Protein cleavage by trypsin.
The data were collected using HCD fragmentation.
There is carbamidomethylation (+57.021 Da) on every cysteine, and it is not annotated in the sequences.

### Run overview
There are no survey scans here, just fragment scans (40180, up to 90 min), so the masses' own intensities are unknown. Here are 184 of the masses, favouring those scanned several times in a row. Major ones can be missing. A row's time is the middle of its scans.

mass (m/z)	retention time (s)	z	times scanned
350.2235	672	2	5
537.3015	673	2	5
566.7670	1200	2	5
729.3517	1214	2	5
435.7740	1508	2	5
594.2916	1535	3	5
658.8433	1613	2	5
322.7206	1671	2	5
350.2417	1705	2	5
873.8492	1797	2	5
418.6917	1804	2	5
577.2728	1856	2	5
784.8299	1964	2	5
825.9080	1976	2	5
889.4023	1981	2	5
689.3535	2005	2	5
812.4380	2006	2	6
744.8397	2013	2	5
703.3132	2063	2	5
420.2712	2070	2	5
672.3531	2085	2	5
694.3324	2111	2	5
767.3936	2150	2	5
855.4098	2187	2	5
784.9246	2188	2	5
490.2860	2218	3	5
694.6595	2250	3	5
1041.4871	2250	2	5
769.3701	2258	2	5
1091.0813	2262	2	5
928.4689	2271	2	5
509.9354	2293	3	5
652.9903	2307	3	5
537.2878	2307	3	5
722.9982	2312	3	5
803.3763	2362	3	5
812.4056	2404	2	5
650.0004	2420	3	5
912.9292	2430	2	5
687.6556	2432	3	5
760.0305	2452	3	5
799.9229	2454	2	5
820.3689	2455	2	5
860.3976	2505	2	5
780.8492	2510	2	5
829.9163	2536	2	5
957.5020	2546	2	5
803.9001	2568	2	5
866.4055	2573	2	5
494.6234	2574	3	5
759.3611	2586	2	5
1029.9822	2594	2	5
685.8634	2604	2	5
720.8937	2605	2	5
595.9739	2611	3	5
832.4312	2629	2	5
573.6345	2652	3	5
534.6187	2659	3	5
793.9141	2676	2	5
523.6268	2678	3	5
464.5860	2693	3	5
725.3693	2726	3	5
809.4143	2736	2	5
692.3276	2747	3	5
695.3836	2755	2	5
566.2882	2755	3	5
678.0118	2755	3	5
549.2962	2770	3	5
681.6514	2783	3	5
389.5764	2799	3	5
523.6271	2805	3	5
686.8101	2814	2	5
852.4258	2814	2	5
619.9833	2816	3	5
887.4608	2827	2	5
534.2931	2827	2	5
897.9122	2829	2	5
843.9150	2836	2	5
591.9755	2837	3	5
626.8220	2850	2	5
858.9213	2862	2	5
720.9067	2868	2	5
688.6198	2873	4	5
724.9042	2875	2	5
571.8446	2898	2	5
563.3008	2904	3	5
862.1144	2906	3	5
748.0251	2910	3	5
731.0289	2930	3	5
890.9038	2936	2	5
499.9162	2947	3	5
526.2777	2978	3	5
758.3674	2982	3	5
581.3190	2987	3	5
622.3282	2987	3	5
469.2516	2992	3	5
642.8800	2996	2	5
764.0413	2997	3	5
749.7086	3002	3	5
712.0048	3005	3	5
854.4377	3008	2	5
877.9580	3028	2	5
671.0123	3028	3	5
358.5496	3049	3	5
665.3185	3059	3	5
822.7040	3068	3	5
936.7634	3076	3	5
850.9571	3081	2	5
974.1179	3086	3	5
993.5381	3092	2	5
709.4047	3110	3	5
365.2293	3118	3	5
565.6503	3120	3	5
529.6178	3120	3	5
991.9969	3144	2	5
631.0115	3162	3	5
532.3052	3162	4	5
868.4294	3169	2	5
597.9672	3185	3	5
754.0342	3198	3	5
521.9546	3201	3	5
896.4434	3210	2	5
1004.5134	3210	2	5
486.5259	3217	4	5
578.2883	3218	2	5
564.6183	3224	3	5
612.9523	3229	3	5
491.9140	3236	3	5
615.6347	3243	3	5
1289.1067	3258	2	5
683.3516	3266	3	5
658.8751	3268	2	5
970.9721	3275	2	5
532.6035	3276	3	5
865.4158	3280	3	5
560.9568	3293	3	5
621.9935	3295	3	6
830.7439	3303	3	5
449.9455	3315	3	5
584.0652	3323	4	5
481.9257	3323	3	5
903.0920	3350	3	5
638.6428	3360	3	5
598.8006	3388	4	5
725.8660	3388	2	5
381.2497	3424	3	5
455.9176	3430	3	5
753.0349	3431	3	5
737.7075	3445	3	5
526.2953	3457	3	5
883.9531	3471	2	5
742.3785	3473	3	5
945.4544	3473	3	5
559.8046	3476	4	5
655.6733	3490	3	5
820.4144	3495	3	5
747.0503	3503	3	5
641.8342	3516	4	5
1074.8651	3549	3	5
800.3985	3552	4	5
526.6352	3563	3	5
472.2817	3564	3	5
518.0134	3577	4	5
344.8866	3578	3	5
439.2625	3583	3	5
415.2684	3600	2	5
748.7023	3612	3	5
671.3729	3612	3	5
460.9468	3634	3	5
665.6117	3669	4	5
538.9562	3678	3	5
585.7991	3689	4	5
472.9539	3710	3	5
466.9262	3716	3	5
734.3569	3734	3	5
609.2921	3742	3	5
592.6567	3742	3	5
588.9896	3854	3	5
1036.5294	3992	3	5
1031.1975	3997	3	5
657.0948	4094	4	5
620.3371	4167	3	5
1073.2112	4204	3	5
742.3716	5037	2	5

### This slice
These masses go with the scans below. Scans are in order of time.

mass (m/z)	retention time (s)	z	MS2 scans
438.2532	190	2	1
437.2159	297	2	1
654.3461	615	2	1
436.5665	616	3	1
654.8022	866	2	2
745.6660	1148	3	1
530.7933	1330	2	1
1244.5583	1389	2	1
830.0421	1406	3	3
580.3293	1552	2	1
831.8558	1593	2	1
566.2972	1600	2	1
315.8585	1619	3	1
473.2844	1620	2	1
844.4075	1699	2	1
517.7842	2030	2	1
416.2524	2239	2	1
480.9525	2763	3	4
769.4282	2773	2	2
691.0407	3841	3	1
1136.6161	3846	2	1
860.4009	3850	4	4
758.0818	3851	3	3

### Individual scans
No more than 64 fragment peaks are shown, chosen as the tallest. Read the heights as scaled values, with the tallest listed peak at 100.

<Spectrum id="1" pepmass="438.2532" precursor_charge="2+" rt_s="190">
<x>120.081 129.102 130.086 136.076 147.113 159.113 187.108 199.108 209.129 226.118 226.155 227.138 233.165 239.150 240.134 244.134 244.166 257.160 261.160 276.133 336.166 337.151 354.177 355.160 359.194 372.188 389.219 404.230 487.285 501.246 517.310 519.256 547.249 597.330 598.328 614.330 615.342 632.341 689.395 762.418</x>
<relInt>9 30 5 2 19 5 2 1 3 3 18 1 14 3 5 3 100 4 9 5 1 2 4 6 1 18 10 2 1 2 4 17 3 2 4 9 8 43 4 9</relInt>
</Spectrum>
Candidates, best first:
* IFQKDPK (0.99)
Ions assigned: 120.081 immonium F; 129.102 y1-H2O; 130.086 y1-NH3; 147.113 y1; 226.155 y2-H2O; 227.138 y2-NH3; 233.165 a2; 244.166 y2; 257.160 QK internal; 261.160 b2; 276.133 FQ internal; 359.194 y3; 372.188 b3-NH3; 389.219 b3; 404.230 FQK internal; 487.285 y4; 517.310 b4; 519.256 FQKD internal; 597.330 y5-H2O; 614.330 b5-H2O; 615.342 y5; 632.341 b5; 762.418 y6

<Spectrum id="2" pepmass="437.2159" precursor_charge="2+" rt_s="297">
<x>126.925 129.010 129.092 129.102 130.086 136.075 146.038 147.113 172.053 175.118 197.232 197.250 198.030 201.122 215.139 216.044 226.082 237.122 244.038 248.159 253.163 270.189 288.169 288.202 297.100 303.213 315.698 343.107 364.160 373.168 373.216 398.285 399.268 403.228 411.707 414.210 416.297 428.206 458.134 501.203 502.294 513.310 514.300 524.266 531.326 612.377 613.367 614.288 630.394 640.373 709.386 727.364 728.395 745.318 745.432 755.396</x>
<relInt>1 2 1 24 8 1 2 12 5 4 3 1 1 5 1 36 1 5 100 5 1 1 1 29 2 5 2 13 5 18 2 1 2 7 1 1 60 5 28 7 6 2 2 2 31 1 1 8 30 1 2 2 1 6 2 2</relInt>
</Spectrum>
Candidates, best first:
* (pyro)-QACDKLR (0.55)
Ions assigned: 175.118 y1; 288.202 y2; 343.107 b3; 398.285 y3-H2O; 399.268 y3-NH3; 416.297 y3; 428.206 prec-H2O 2+; 458.134 b4; 513.310 y4-H2O; 514.300 y4-NH3; 531.326 y4

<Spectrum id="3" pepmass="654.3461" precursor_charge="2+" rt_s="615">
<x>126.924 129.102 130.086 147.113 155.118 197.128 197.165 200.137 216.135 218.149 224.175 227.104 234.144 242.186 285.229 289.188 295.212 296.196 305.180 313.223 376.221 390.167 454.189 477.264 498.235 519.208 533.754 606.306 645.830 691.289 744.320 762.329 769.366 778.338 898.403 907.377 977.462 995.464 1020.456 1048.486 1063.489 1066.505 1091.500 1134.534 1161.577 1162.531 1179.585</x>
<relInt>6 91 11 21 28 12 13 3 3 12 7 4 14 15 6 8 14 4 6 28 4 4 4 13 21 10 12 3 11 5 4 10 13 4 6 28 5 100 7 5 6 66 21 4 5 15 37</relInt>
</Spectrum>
Candidates, best first:
* KLAPEYETAASK (0.99)
Ions assigned: 129.102 y1-H2O; 130.086 y1-NH3; 147.113 y1; 216.135 y2-H2O; 224.175 b2-H2O; 227.104 PE internal; 234.144 y2; 242.186 b2; 285.229 a3; 295.212 b3-H2O; 296.196 b3-NH3; 305.180 y3; 313.223 b3; 376.221 y4; 390.167 PEY internal; 477.264 y5; 498.235 y9 2+; 519.208 PEYE internal; 533.754 y10 2+; 606.306 y6; 645.830 prec-NH3 2+; 691.289 PEYETA internal; 769.366 y7; 898.403 y8; 977.462 y9-H2O; 995.464 y9; 1048.486 y10-H2O; 1066.505 y10; 1161.577 b11; 1179.585 y11
Further peaks fit a co-eluting peptide: AEREYEEIAAK (2+), giving 218.149 y2; 289.188 y3; 778.338 b6; 907.377 b7; 1020.456 b8; 1091.500 b9; 1162.531 b10

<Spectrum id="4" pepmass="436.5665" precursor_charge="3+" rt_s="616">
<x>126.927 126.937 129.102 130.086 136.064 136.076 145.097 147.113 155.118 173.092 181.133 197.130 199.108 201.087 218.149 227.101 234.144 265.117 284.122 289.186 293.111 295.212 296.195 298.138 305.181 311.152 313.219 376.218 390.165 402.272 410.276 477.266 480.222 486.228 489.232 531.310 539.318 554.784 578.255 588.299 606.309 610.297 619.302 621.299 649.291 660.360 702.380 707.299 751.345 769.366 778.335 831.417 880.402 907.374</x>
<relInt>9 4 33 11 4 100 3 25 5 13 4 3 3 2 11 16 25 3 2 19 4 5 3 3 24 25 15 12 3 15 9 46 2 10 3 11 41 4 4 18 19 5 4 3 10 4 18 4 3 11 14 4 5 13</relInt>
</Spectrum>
The same neutral mass as scan 3, at another charge and at about the same time. Shared peaks include that scan's y1, y2, y3, y4, y5, y6 and y7.
Candidates, best first:
* KLAPEYETAASK (0.99)
Ions assigned: 129.102 y1-H2O; 130.086 y1-NH3; 136.076 immonium Y; 145.097 TA-CO internal; 147.113 y1; 173.092 TA internal; 197.130 b4-NH3 2+; 199.108 PE-CO internal; 227.101 PE internal; 234.144 y2; 265.117 EY-CO internal; 293.111 EY internal; 295.212 b3-H2O; 296.195 b3-NH3; 298.138 APE internal; 305.181 y3; 376.218 y4; 390.165 PEY internal; 410.276 b4; 477.266 y5; 489.232 y9-H2O 2+; 539.318 b5; 588.299 y6-H2O; 606.309 y6; 702.380 b6; 769.366 y7; 831.417 b7; 880.402 y8-H2O
Further peaks fit a co-eluting peptide: AEREYEEIAAK (3+), giving 201.087 b2; 218.149 y2; 289.186 y3; 402.272 y4; 486.228 b4; 531.310 y5; 649.291 b5; 778.335 b6; 907.374 b7

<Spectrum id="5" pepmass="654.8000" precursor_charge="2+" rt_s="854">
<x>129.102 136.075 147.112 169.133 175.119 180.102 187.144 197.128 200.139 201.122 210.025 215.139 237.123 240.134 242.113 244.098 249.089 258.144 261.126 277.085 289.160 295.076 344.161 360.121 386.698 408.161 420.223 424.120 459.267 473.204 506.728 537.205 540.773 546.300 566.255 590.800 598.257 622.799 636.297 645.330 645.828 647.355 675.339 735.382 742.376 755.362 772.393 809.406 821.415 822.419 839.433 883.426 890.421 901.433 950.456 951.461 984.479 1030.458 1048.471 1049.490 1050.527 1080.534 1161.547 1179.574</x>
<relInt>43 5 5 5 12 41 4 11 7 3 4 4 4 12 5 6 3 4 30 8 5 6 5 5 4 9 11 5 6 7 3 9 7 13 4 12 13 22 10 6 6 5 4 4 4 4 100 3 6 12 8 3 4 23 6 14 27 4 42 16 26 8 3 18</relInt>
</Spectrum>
Candidates, best first:
* LM(ox)M(ox)EPESGLNR (0.99)
Ions assigned: 175.119 y1; 197.128 b2-CH4SO; 240.134 SGL-H2O internal; 258.144 SGL internal; 261.126 b2; 289.160 y2; 344.161 b3-CH4SO; 386.698 y7 2+; 408.161 b3; 424.120 M(ox)M(ox)E internal; 459.267 y4; 473.204 b4-CH4SO; 537.205 b4; 546.300 y5; 566.255 y10-CH4SO 2+; 598.257 y10 2+; 622.799 prec-CH4SO 2+; 675.339 y6; 755.362 y7-NH3; 772.393 y7; 883.426 y8-H2O; 901.433 y8; 984.479 y9-CH4SO; 1030.458 y9-H2O; 1048.471 y9

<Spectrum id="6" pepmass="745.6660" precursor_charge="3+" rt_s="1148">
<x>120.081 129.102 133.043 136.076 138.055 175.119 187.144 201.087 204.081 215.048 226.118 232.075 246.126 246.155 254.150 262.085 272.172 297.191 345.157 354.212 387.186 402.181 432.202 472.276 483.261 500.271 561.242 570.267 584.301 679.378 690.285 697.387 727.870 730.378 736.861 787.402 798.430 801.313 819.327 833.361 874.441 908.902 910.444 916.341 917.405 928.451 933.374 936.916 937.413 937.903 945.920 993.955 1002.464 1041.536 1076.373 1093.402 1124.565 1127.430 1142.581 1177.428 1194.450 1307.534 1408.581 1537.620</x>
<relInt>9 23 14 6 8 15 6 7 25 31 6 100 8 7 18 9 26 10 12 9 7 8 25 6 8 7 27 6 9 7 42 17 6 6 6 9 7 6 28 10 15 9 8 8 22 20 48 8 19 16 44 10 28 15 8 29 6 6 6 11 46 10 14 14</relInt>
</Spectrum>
Candidates, best first:
* ACIGPAKETITCNEEECPR (0.99)
Ions assigned: 133.043 immonium C(cam); 175.119 y1; 204.081 a2; 226.118 GPA internal; 232.075 b2; 262.085 TC internal; 272.172 y2; 297.191 PAK internal; 345.157 b3; 354.212 GPAK internal; 402.181 b4; 432.202 y3; 472.276 KETI internal; 561.242 y4; 570.267 b6; 690.285 y5; 801.313 y6-H2O; 819.327 y6; 833.361 y13 2+; 908.902 y15-NH3 2+; 910.444 b9-H2O; 916.341 y7-NH3; 917.405 y15 2+; 928.451 b9; 933.374 y7; 936.916 y16-H2O 2+; 937.413 y16-NH3 2+; 945.920 y16 2+; 993.955 y17-NH3 2+; 1002.464 y17 2+; 1041.536 b10; 1076.373 y8-NH3; 1093.402 y8; 1124.565 b11-H2O; 1142.581 b11; 1177.428 y9-NH3; 1194.450 y9; 1307.534 y10; 1408.581 y11; 1537.620 y12

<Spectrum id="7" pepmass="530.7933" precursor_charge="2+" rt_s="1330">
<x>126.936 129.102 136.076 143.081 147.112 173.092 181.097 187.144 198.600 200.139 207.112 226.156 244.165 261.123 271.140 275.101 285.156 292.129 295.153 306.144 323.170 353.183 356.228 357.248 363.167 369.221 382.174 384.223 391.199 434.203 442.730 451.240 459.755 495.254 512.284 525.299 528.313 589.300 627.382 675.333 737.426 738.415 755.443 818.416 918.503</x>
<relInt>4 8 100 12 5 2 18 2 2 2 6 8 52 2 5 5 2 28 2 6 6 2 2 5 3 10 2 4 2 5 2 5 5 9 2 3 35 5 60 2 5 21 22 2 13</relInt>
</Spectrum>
Candidates, best first:
* AAYQVGNLPK (0.99)
Ions assigned: 129.102 y1-H2O; 136.076 immonium Y; 143.081 b2; 147.112 y1; 226.156 y2-H2O; 244.165 y2; 271.140 VGN internal; 285.156 QVG internal; 292.129 YQ internal; 306.144 b3; 357.248 y3; 363.167 AYQ internal; 384.223 VGNL internal; 391.199 YQV internal; 434.203 b4; 451.240 y8-NH3 2+; 459.755 y8 2+; 528.313 y5; 627.382 y6; 738.415 y7-NH3; 755.443 y7; 918.503 y8

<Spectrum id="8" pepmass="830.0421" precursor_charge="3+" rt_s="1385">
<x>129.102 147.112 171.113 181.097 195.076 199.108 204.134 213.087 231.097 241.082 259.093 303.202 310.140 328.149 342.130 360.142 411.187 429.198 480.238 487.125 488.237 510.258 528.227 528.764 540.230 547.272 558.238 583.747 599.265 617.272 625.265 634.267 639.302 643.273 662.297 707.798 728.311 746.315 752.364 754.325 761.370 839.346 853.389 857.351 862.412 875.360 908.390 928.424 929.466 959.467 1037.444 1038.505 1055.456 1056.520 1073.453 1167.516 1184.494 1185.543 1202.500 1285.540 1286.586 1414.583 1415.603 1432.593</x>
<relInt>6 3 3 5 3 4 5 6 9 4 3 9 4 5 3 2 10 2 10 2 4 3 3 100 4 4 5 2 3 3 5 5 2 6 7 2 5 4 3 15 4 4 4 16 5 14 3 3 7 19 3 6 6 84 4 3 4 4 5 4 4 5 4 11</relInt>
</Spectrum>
Candidates, best first:
* EEEKTEEPTETEPPTVDEDVGK (0.99)
Ions assigned: 129.102 y1-H2O; 147.112 y1; 171.113 PT-CO internal; 181.097 PT-H2O internal; 199.108 PT internal; 204.134 y2; 231.097 a2; 241.082 b2-H2O; 259.093 b2; 303.202 y3; 310.140 EPT-H2O internal; 328.149 EPT internal; 360.142 a3; 429.198 PTET internal; 480.238 y9 2+; 488.237 EEKT internal; 510.258 PPTVD internal; 528.227 b9-H2O 2+; 528.764 y10 2+; 547.272 y5; 558.238 PTETE internal; 599.265 b5-H2O; 617.272 b5; 643.273 b11-H2O 2+; 662.297 y6; 707.798 b12-H2O 2+; 728.311 b6-H2O; 746.315 b6; 761.370 y7; 857.351 b7-H2O; 862.412 y8; 875.360 b7; 959.467 y9; 1038.505 y10-H2O; 1055.456 b9-H2O; 1056.520 y10; 1073.453 b9; 1184.494 b10-H2O; 1185.543 y11; 1202.500 b10; 1285.540 b11-H2O; 1414.583 b12-H2O; 1432.593 b12

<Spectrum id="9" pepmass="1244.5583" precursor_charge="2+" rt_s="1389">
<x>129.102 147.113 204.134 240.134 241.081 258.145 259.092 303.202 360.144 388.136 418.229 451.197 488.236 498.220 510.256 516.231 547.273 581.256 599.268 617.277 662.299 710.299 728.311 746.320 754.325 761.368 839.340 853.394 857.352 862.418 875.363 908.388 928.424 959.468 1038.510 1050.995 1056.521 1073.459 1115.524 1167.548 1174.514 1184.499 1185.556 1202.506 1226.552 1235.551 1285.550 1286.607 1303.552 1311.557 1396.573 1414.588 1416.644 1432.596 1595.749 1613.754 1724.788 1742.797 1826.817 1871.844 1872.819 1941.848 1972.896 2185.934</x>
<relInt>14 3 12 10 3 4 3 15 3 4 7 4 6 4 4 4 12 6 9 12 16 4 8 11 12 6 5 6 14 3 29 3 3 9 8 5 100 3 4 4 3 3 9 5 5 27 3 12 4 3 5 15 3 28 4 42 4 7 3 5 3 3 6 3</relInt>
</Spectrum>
The same neutral mass as scan 8, in a different charge state and at about the same time. The peaks in common include scan 8's y3, y5, y6, y7, y8, y9, y10 and y11.
Candidates, best first:
* EEEKTEEPTETEPPTVDEDVGK (0.99)
Ions assigned: 129.102 y1-H2O; 147.113 y1; 204.134 y2; 240.134 EK-H2O internal; 241.081 b2-H2O; 258.145 EK internal; 259.092 b2; 303.202 y3; 360.144 a3; 388.136 b3; 418.229 y4; 488.236 a4; 498.220 b4-H2O; 510.256 PPTVD internal; 516.231 b4; 547.273 y5; 599.268 b5-H2O; 617.277 b5; 662.299 y6; 728.311 b6-H2O; 746.320 b6; 761.368 y7; 857.352 b7-H2O; 862.418 y8; 875.363 b7; 959.468 y9; 1038.510 y10-H2O; 1050.995 y19 2+; 1056.521 y10; 1073.459 b9; 1115.524 y20 2+; 1167.548 y11-H2O; 1174.514 a10; 1184.499 b10-H2O; 1185.556 y11; 1202.506 b10; 1235.551 prec-H2O 2+; 1285.550 b11-H2O; 1286.607 y12; 1303.552 b11; 1414.588 b12-H2O; 1432.596 b12; 1595.749 y15-H2O; 1613.754 y15; 1724.788 y16-H2O; 1742.797 y16; 1826.817 b16; 1871.844 y17; 1941.848 b17; 1972.896 y18

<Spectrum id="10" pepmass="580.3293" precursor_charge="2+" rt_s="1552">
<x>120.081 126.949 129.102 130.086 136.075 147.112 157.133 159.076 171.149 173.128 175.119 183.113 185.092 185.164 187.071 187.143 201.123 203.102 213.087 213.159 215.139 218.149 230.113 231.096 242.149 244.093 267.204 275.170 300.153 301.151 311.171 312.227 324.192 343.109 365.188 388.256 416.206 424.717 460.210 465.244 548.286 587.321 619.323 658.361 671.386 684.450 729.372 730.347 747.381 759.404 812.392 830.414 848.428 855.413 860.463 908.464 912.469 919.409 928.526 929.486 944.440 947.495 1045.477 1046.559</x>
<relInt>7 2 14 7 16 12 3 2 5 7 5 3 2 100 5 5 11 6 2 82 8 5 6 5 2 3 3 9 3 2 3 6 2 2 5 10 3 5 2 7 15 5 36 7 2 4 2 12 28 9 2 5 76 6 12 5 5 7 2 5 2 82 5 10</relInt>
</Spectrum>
Candidates, best first:
* LVVTQACLGAK (0.99)
Ions assigned: 129.102 y1-H2O; 130.086 y1-NH3; 147.112 y1; 185.164 a2; 201.123 y2-NH3; 213.159 b2; 218.149 y2; 230.113 TQ internal; 242.149 LGA internal; 275.170 y3; 301.151 TQA internal; 312.227 b3; 388.256 y4; 416.206 y8-NH3 2+; 424.717 y8 2+; 465.244 y9-H2O 2+; 548.286 y5; 619.323 y6; 730.347 y7-NH3; 747.381 y7; 830.414 y8-H2O; 848.428 y8; 929.486 y9-H2O; 947.495 y9; 1046.559 y10

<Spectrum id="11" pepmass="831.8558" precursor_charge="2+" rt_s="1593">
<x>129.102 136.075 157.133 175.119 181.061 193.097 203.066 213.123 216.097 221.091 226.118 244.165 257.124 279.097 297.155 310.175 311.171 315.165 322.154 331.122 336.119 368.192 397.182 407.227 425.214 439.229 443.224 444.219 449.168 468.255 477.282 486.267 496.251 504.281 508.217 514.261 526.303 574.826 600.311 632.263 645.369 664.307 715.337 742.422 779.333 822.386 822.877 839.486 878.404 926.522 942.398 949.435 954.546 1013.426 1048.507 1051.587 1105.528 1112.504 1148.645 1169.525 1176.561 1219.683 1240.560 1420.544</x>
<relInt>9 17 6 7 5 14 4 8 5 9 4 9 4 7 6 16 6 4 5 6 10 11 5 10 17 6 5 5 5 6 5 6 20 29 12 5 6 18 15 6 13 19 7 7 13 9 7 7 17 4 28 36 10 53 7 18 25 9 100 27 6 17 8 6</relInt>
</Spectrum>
Candidates, best first:
* GYDSAGVAYDGVGEM(ox)R (0.99)
Ions assigned: 136.075 immonium Y; 175.119 y1; 193.097 a2; 216.097 SAG internal; 221.091 b2; 315.165 SAGV internal; 322.154 y2; 331.122 DSAG internal; 336.119 b3; 444.219 y4-CH4SO; 508.217 y4; 600.311 y6-CH4SO; 632.263 b7-H2O; 664.307 y6; 715.337 y7-CH4SO; 779.333 y7; 878.404 y8-CH4SO; 942.398 y8; 949.435 y9-CH4SO; 1013.426 y9; 1048.507 y10-CH4SO; 1105.528 y11-CH4SO; 1112.504 y10; 1169.525 y11; 1176.561 y12-CH4SO; 1240.560 y12

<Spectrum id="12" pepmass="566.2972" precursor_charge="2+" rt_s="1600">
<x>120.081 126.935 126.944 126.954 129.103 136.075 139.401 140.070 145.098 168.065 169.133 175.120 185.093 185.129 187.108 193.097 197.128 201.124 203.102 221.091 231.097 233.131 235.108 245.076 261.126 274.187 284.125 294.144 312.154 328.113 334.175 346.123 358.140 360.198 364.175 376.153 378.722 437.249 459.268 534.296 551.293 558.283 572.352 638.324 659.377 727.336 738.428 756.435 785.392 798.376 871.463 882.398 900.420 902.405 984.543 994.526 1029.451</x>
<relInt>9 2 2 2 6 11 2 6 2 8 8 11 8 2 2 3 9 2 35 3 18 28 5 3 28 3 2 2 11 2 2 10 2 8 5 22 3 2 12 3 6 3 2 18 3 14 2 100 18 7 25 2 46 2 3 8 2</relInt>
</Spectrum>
Candidates, best first:
* M(ox)LDPSIVGQR (0.99)
Ions assigned: 175.120 y1; 185.093 PS internal; 197.128 b2-CH4SO; 201.124 SI internal; 233.131 a2; 261.126 b2; 312.154 b3-CH4SO; 358.140 b3-H2O; 360.198 y3; 376.153 b3; 378.722 y7 2+; 459.268 y4; 534.296 prec-CH4SO 2+; 572.352 y5; 659.377 y6; 738.428 y7-H2O; 756.435 y7; 871.463 y8; 984.543 y9

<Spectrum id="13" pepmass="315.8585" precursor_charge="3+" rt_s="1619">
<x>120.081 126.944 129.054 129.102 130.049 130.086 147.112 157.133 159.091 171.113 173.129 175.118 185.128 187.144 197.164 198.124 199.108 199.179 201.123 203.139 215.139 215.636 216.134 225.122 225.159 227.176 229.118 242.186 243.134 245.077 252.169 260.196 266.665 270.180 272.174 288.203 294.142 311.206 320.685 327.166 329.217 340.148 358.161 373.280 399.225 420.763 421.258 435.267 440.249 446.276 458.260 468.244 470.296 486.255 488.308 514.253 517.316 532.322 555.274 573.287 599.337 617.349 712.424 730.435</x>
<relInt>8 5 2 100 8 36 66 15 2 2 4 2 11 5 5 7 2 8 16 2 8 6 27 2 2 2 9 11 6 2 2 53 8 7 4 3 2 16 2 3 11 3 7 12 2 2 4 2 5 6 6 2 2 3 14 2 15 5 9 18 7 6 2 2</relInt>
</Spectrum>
Candidates, best first:
* SKLEDLLK (0.99)
Ions assigned: 129.102 y1-H2O; 130.086 y1-NH3; 147.112 y1; 187.144 y3 2+; 198.124 b2-H2O; 199.108 b2-NH3; 199.179 LL-CO internal; 201.123 DL-CO internal; 215.139 LE-CO internal; 216.134 b2; 225.122 LE-H2O internal; 227.176 LL internal; 229.118 DL internal; 242.186 y2-H2O; 243.134 LE internal; 245.077 ED internal; 260.196 y2; 311.206 b3-H2O; 329.217 b3; 340.148 LED-H2O internal; 358.161 LED internal; 373.280 y3; 420.763 y7-H2O 2+; 421.258 y7-NH3 2+; 440.249 b4-H2O; 458.260 b4; 470.296 y4-H2O; 486.255 KLED internal; 488.308 y4; 555.274 b5-H2O; 573.287 b5; 599.337 y5-H2O; 617.349 y5; 712.424 y6-H2O; 730.435 y6

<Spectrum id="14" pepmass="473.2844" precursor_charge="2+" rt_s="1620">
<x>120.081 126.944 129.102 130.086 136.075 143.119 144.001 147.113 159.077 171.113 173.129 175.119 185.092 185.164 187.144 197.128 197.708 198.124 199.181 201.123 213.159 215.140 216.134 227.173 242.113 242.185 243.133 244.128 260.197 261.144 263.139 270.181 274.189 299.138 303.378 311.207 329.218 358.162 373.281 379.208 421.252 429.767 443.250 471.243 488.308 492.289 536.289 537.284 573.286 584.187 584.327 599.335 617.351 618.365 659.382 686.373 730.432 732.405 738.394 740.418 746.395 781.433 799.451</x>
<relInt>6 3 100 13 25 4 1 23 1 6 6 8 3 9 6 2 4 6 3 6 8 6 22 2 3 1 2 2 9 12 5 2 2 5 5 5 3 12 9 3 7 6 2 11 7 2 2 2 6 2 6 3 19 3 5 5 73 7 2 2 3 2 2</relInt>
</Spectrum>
The same neutral mass as scan 13, in a different charge state and at about the same time. Shared peaks include that scan's b3, b5, y1, y2, y3, y4, y5 and y6.
Candidates, best first:
* SKLEDLLK (0.99)
Ions assigned: 129.102 y1-H2O; 130.086 y1-NH3; 147.113 y1; 198.124 b2-H2O; 199.181 LL-CO internal; 215.140 LE-CO internal; 216.134 b2; 227.173 LL internal; 242.185 y2-H2O; 243.133 LE internal; 260.197 y2; 311.207 b3-H2O; 329.218 b3; 358.162 LED internal; 373.281 y3; 421.252 y7-NH3 2+; 429.767 y7 2+; 471.243 LEDL internal; 488.308 y4; 573.286 b5; 599.335 y5-H2O; 617.351 y5; 686.373 b6; 730.432 y6; 781.433 b7-H2O; 799.451 b7

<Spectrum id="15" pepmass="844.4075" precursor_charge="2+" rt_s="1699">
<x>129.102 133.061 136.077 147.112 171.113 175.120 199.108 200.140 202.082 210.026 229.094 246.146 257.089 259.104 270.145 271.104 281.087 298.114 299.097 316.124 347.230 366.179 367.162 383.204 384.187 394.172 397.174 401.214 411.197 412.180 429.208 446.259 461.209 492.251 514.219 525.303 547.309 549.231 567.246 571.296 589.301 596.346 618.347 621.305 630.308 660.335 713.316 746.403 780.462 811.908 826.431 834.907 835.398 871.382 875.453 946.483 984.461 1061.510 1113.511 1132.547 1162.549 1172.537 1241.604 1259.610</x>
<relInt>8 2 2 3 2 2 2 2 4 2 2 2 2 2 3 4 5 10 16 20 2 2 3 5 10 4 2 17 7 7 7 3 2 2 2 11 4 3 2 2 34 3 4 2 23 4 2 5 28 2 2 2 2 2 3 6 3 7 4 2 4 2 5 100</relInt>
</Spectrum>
Candidates, best first:
* SNGGIPTDAEQATGLEK (0.99)
Ions assigned: 129.102 y1-H2O; 147.112 y1; 171.113 GI internal; 199.108 PT internal; 202.082 b2; 229.094 NGG internal; 259.104 b3; 298.114 b4-H2O; 299.097 b4-NH3; 316.124 b4; 401.214 a5; 411.197 b5-H2O; 412.180 b5-NH3; 429.208 b5; 446.259 y4; 547.309 y5; 618.347 y6; 621.305 y12-H2O 2+; 630.308 y12 2+; 746.403 y7; 835.398 prec-H2O 2+; 875.453 y8; 946.483 y9; 1061.510 y10; 1162.549 y11; 1241.604 y12-H2O; 1259.610 y12

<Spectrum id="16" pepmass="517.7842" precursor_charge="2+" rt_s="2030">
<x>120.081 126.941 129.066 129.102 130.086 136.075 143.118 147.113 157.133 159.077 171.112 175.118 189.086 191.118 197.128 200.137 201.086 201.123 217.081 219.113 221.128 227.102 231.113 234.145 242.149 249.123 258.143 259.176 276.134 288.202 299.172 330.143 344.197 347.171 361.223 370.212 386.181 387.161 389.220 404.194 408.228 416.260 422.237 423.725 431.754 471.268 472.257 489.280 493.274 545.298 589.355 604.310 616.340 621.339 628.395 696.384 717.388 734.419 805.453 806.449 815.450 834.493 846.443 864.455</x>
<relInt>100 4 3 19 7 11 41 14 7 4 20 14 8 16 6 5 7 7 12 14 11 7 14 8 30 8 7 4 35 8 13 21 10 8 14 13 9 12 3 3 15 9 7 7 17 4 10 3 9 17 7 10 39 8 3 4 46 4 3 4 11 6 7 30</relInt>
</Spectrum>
Candidates, best first:
* GLFTAEQLR (0.99)
Ions assigned: 120.081 immonium F; 143.118 a2; 171.112 b2; 175.118 y1; 201.086 AE internal; 221.128 FT-CO internal; 231.113 FT-H2O internal; 242.149 QL internal; 249.123 FT internal; 288.202 y2; 416.260 y3; 423.725 y7-H2O 2+; 472.257 b5-H2O; 545.298 y4; 616.340 y5; 717.388 y6; 846.443 y7-H2O; 864.455 y7

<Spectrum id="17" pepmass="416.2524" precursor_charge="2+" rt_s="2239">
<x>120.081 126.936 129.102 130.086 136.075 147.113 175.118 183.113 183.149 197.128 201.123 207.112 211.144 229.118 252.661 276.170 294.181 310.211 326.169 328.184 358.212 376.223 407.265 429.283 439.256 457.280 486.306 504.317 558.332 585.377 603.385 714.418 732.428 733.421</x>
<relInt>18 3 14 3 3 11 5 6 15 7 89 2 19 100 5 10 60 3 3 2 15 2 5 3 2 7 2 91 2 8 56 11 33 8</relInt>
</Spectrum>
Candidates, best first:
* VEVPIFK (0.99)
Ions assigned: 120.081 immonium F; 129.102 y1-H2O; 130.086 y1-NH3; 147.113 y1; 183.149 PI-CO internal; 197.128 VP internal; 201.123 a2; 211.144 PI internal; 229.118 b2; 252.661 y4 2+; 276.170 y2-H2O; 294.181 y2; 310.211 VPI internal; 326.169 EVP internal; 328.184 b3; 358.212 PIF internal; 407.265 y3; 439.256 EVPI internal; 457.280 VPIF internal; 486.306 y4-H2O; 504.317 y4; 603.385 y5; 714.418 y6-H2O; 732.428 y6

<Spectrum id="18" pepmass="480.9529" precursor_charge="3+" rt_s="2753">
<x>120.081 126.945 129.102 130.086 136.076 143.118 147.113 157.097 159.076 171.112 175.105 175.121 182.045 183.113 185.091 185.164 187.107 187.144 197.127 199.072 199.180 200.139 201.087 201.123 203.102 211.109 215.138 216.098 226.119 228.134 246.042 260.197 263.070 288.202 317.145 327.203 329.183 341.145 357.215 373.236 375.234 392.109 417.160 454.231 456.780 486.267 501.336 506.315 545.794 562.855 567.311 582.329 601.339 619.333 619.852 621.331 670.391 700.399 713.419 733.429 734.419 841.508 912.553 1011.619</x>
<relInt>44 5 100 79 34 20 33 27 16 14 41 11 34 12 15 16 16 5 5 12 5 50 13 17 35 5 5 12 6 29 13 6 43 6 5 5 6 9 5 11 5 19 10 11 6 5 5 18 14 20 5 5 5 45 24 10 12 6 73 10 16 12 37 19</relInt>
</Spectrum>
Candidates, best first:
* TTNLVAKPDQLIK (0.99)
Ions assigned: 129.102 y1-H2O; 130.086 y1-NH3; 147.113 y1; 175.105 a2; 185.091 b2-H2O; 187.144 y3 2+; 203.102 b2; 260.197 y2; 317.145 b3; 327.203 NLV internal; 329.183 TNL internal; 341.145 PDQ internal; 357.215 y6 2+; 454.231 PDQL internal; 456.780 y8 2+; 501.336 y4; 506.315 y9 2+; 562.855 y10 2+; 567.311 PDQLI internal; 582.329 b6-H2O; 713.419 y6; 841.508 y7; 912.553 y8; 1011.619 y9

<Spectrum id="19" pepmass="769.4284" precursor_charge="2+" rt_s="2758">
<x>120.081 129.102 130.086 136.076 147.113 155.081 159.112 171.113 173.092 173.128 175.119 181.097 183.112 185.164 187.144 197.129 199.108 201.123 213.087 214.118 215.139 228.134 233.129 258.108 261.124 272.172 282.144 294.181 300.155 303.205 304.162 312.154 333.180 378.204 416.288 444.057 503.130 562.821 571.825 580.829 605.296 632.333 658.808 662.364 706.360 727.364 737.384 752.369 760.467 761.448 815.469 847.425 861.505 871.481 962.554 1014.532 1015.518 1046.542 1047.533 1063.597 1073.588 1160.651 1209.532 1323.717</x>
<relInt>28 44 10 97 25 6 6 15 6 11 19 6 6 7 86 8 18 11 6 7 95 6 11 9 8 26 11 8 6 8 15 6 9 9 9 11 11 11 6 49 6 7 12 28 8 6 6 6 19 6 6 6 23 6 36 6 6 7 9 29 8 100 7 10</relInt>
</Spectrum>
Candidates, best first:
* TLYPTTTGTSVLGVK (0.99)
Ions assigned: 129.102 y1-H2O; 130.086 y1-NH3; 136.076 immonium Y; 147.113 y1; 171.113 LG internal; 181.097 PT-H2O internal; 187.144 a2; 197.129 b2-H2O; 199.108 PT internal; 215.139 b2; 233.129 YP-CO internal; 261.124 YP internal; 282.144 PTT-H2O internal; 300.155 PTT internal; 303.205 y3; 378.204 b3; 416.288 y4; 571.825 y12-H2O 2+; 580.829 y12 2+; 662.364 y13 2+; 760.467 y8; 861.505 y9; 962.554 y10; 1063.597 y11; 1160.651 y12; 1323.717 y13

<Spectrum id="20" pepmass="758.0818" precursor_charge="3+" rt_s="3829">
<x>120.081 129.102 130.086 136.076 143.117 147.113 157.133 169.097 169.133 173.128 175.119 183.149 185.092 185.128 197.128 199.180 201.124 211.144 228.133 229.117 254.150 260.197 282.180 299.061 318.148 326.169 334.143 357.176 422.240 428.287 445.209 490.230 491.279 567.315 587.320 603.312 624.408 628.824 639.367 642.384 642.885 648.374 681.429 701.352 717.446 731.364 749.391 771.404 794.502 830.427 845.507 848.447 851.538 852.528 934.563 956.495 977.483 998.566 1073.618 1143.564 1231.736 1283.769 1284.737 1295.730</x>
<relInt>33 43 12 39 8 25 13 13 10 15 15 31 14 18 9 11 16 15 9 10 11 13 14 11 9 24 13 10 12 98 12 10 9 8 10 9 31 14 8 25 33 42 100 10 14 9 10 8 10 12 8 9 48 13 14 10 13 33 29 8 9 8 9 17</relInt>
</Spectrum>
Candidates, best first:
* IASYSVAGVEPSIM(ox)GIGPVPAIK (0.99)
Ions assigned: 129.102 y1-H2O; 130.086 y1-NH3; 136.076 immonium Y; 147.113 y1; 157.133 a2; 169.097 PA internal; 169.133 PV-CO internal; 173.128 SI-CO internal; 185.092 PS internal; 185.128 b2; 197.128 PV internal; 201.124 SI internal; 228.133 VAG internal; 229.117 VE internal; 254.150 b3-H2O; 260.197 y2; 282.180 PAI internal; 318.148 IM(ox)G internal; 326.169 VEP internal; 357.176 AGVE internal; 428.287 y4; 445.209 PSIM(ox) internal; 491.279 y10-NH3 2+; 603.312 b6-H2O; 624.408 y6; 639.367 y13-H2O 2+; 648.374 y13 2+; 681.429 y7; 731.364 b8-H2O; 749.391 b8; 794.502 y8; 830.427 b9-H2O; 848.447 b9; 851.538 y9; 977.483 b10; 998.566 y10; 1143.564 b12-H2O; 1231.736 y13-CH4SO; 1295.730 y13

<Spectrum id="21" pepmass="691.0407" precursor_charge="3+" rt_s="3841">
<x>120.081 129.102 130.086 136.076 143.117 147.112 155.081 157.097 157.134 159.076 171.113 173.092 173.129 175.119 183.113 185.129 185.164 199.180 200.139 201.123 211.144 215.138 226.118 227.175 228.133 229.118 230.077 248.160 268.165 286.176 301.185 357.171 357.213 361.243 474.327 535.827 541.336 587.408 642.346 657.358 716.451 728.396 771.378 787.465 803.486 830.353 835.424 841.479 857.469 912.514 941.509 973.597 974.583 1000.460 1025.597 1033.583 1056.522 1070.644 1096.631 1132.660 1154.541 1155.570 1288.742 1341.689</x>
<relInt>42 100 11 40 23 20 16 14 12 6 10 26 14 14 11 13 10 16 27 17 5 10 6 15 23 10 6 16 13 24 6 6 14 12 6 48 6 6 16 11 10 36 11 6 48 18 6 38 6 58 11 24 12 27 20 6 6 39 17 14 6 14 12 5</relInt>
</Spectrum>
Candidates, best first:
* GIKDDIENDPGLSELLLTK at M+1 (0.99)
Ions assigned: 129.102 y1-H2O; 130.086 y1-NH3; 143.117 a2; 147.112 y1; 171.113 b2; 248.160 y2; 268.165 PGL internal; 357.213 IKD internal; 361.243 y3; 474.327 y4; 535.827 y10 2+; 587.408 y5; 642.346 b6; 716.451 y6; 771.378 b7; 803.486 y7; 973.597 y9; 1000.460 b9; 1070.644 y10; 1154.541 b11

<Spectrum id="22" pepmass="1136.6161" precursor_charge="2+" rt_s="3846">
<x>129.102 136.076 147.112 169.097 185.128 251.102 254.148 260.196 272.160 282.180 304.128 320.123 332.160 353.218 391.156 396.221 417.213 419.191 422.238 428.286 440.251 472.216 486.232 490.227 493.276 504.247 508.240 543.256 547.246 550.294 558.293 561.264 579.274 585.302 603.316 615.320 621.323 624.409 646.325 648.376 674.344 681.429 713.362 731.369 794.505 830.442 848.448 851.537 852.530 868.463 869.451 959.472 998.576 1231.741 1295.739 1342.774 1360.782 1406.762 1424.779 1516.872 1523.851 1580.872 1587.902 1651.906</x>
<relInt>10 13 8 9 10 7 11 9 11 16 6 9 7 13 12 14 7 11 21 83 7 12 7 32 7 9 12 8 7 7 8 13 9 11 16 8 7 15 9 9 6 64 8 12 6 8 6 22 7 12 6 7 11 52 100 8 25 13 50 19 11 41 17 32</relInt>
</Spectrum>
The same neutral mass as scan 20, in a different charge state and at about the same time. Shared peaks include that scan's y2, y4, y6, y7, y9, y10, y13 and y13 2+.
Candidates, best first:
* IASYSVAGVEPSIM(ox)GIGPVPAIK (0.99)
Ions assigned: 129.102 y1-H2O; 136.076 immonium Y; 147.112 y1; 169.097 PA internal; 185.128 b2; 251.102 SY internal; 254.148 b3-H2O; 260.196 y2; 272.160 b3; 282.180 PAI internal; 417.213 b4-H2O; 428.286 y4; 504.247 b5-H2O; 603.316 b6-H2O; 615.320 PSIM(ox)GI internal; 621.323 b6; 624.409 y6; 648.376 y13 2+; 674.344 b7-H2O; 681.429 y7; 731.369 b8-H2O; 830.442 b9-H2O; 848.448 b9; 851.537 y9; 998.576 y10; 1231.741 y13-CH4SO; 1295.739 y13; 1360.782 y14-CH4SO; 1406.762 y14-H2O; 1424.779 y14; 1516.872 y16-CH4SO; 1523.851 y15; 1580.872 y16; 1587.902 y17-CH4SO; 1651.906 y17

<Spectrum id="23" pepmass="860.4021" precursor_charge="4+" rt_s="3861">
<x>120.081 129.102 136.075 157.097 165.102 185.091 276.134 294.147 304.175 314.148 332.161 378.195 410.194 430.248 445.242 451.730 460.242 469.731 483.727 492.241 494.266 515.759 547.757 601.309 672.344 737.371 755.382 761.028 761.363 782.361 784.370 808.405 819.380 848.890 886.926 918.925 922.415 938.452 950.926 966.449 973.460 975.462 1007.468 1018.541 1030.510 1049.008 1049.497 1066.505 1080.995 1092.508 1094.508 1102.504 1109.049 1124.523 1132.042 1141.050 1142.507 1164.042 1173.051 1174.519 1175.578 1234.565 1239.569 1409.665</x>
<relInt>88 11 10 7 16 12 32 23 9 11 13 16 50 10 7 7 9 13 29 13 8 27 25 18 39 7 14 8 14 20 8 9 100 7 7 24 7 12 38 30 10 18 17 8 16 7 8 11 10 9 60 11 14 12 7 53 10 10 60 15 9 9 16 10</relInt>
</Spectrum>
Candidates, best first: none found

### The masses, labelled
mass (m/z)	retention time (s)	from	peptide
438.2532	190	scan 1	IFQKDPK
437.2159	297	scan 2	(pyro)-QACDKLR (uncertain)
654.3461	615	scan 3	KLAPEYETAASK
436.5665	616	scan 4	KLAPEYETAASK
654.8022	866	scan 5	LM(ox)M(ox)EPESGLNR
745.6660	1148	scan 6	ACIGPAKETITCNEEECPR
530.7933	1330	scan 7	AAYQVGNLPK
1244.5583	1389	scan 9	EEEKTEEPTETEPPTVDEDVGK
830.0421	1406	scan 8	EEEKTEEPTETEPPTVDEDVGK
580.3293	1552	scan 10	LVVTQACLGAK
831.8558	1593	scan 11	GYDSAGVAYDGVGEM(ox)R
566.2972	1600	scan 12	M(ox)LDPSIVGQR
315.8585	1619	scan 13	SKLEDLLK
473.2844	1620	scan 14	SKLEDLLK
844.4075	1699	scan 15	SNGGIPTDAEQATGLEK
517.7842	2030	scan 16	GLFTAEQLR
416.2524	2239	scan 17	VEVPIFK
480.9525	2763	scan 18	TTNLVAKPDQLIK
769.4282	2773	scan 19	TLYPTTTGTSVLGVK
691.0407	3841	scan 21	GIKDDIENDPGLSELLLTK at M+1
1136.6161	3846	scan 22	IASYSVAGVEPSIM(ox)GIGPVPAIK
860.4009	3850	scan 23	not assigned
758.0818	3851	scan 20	IASYSVAGVEPSIM(ox)GIGPVPAIK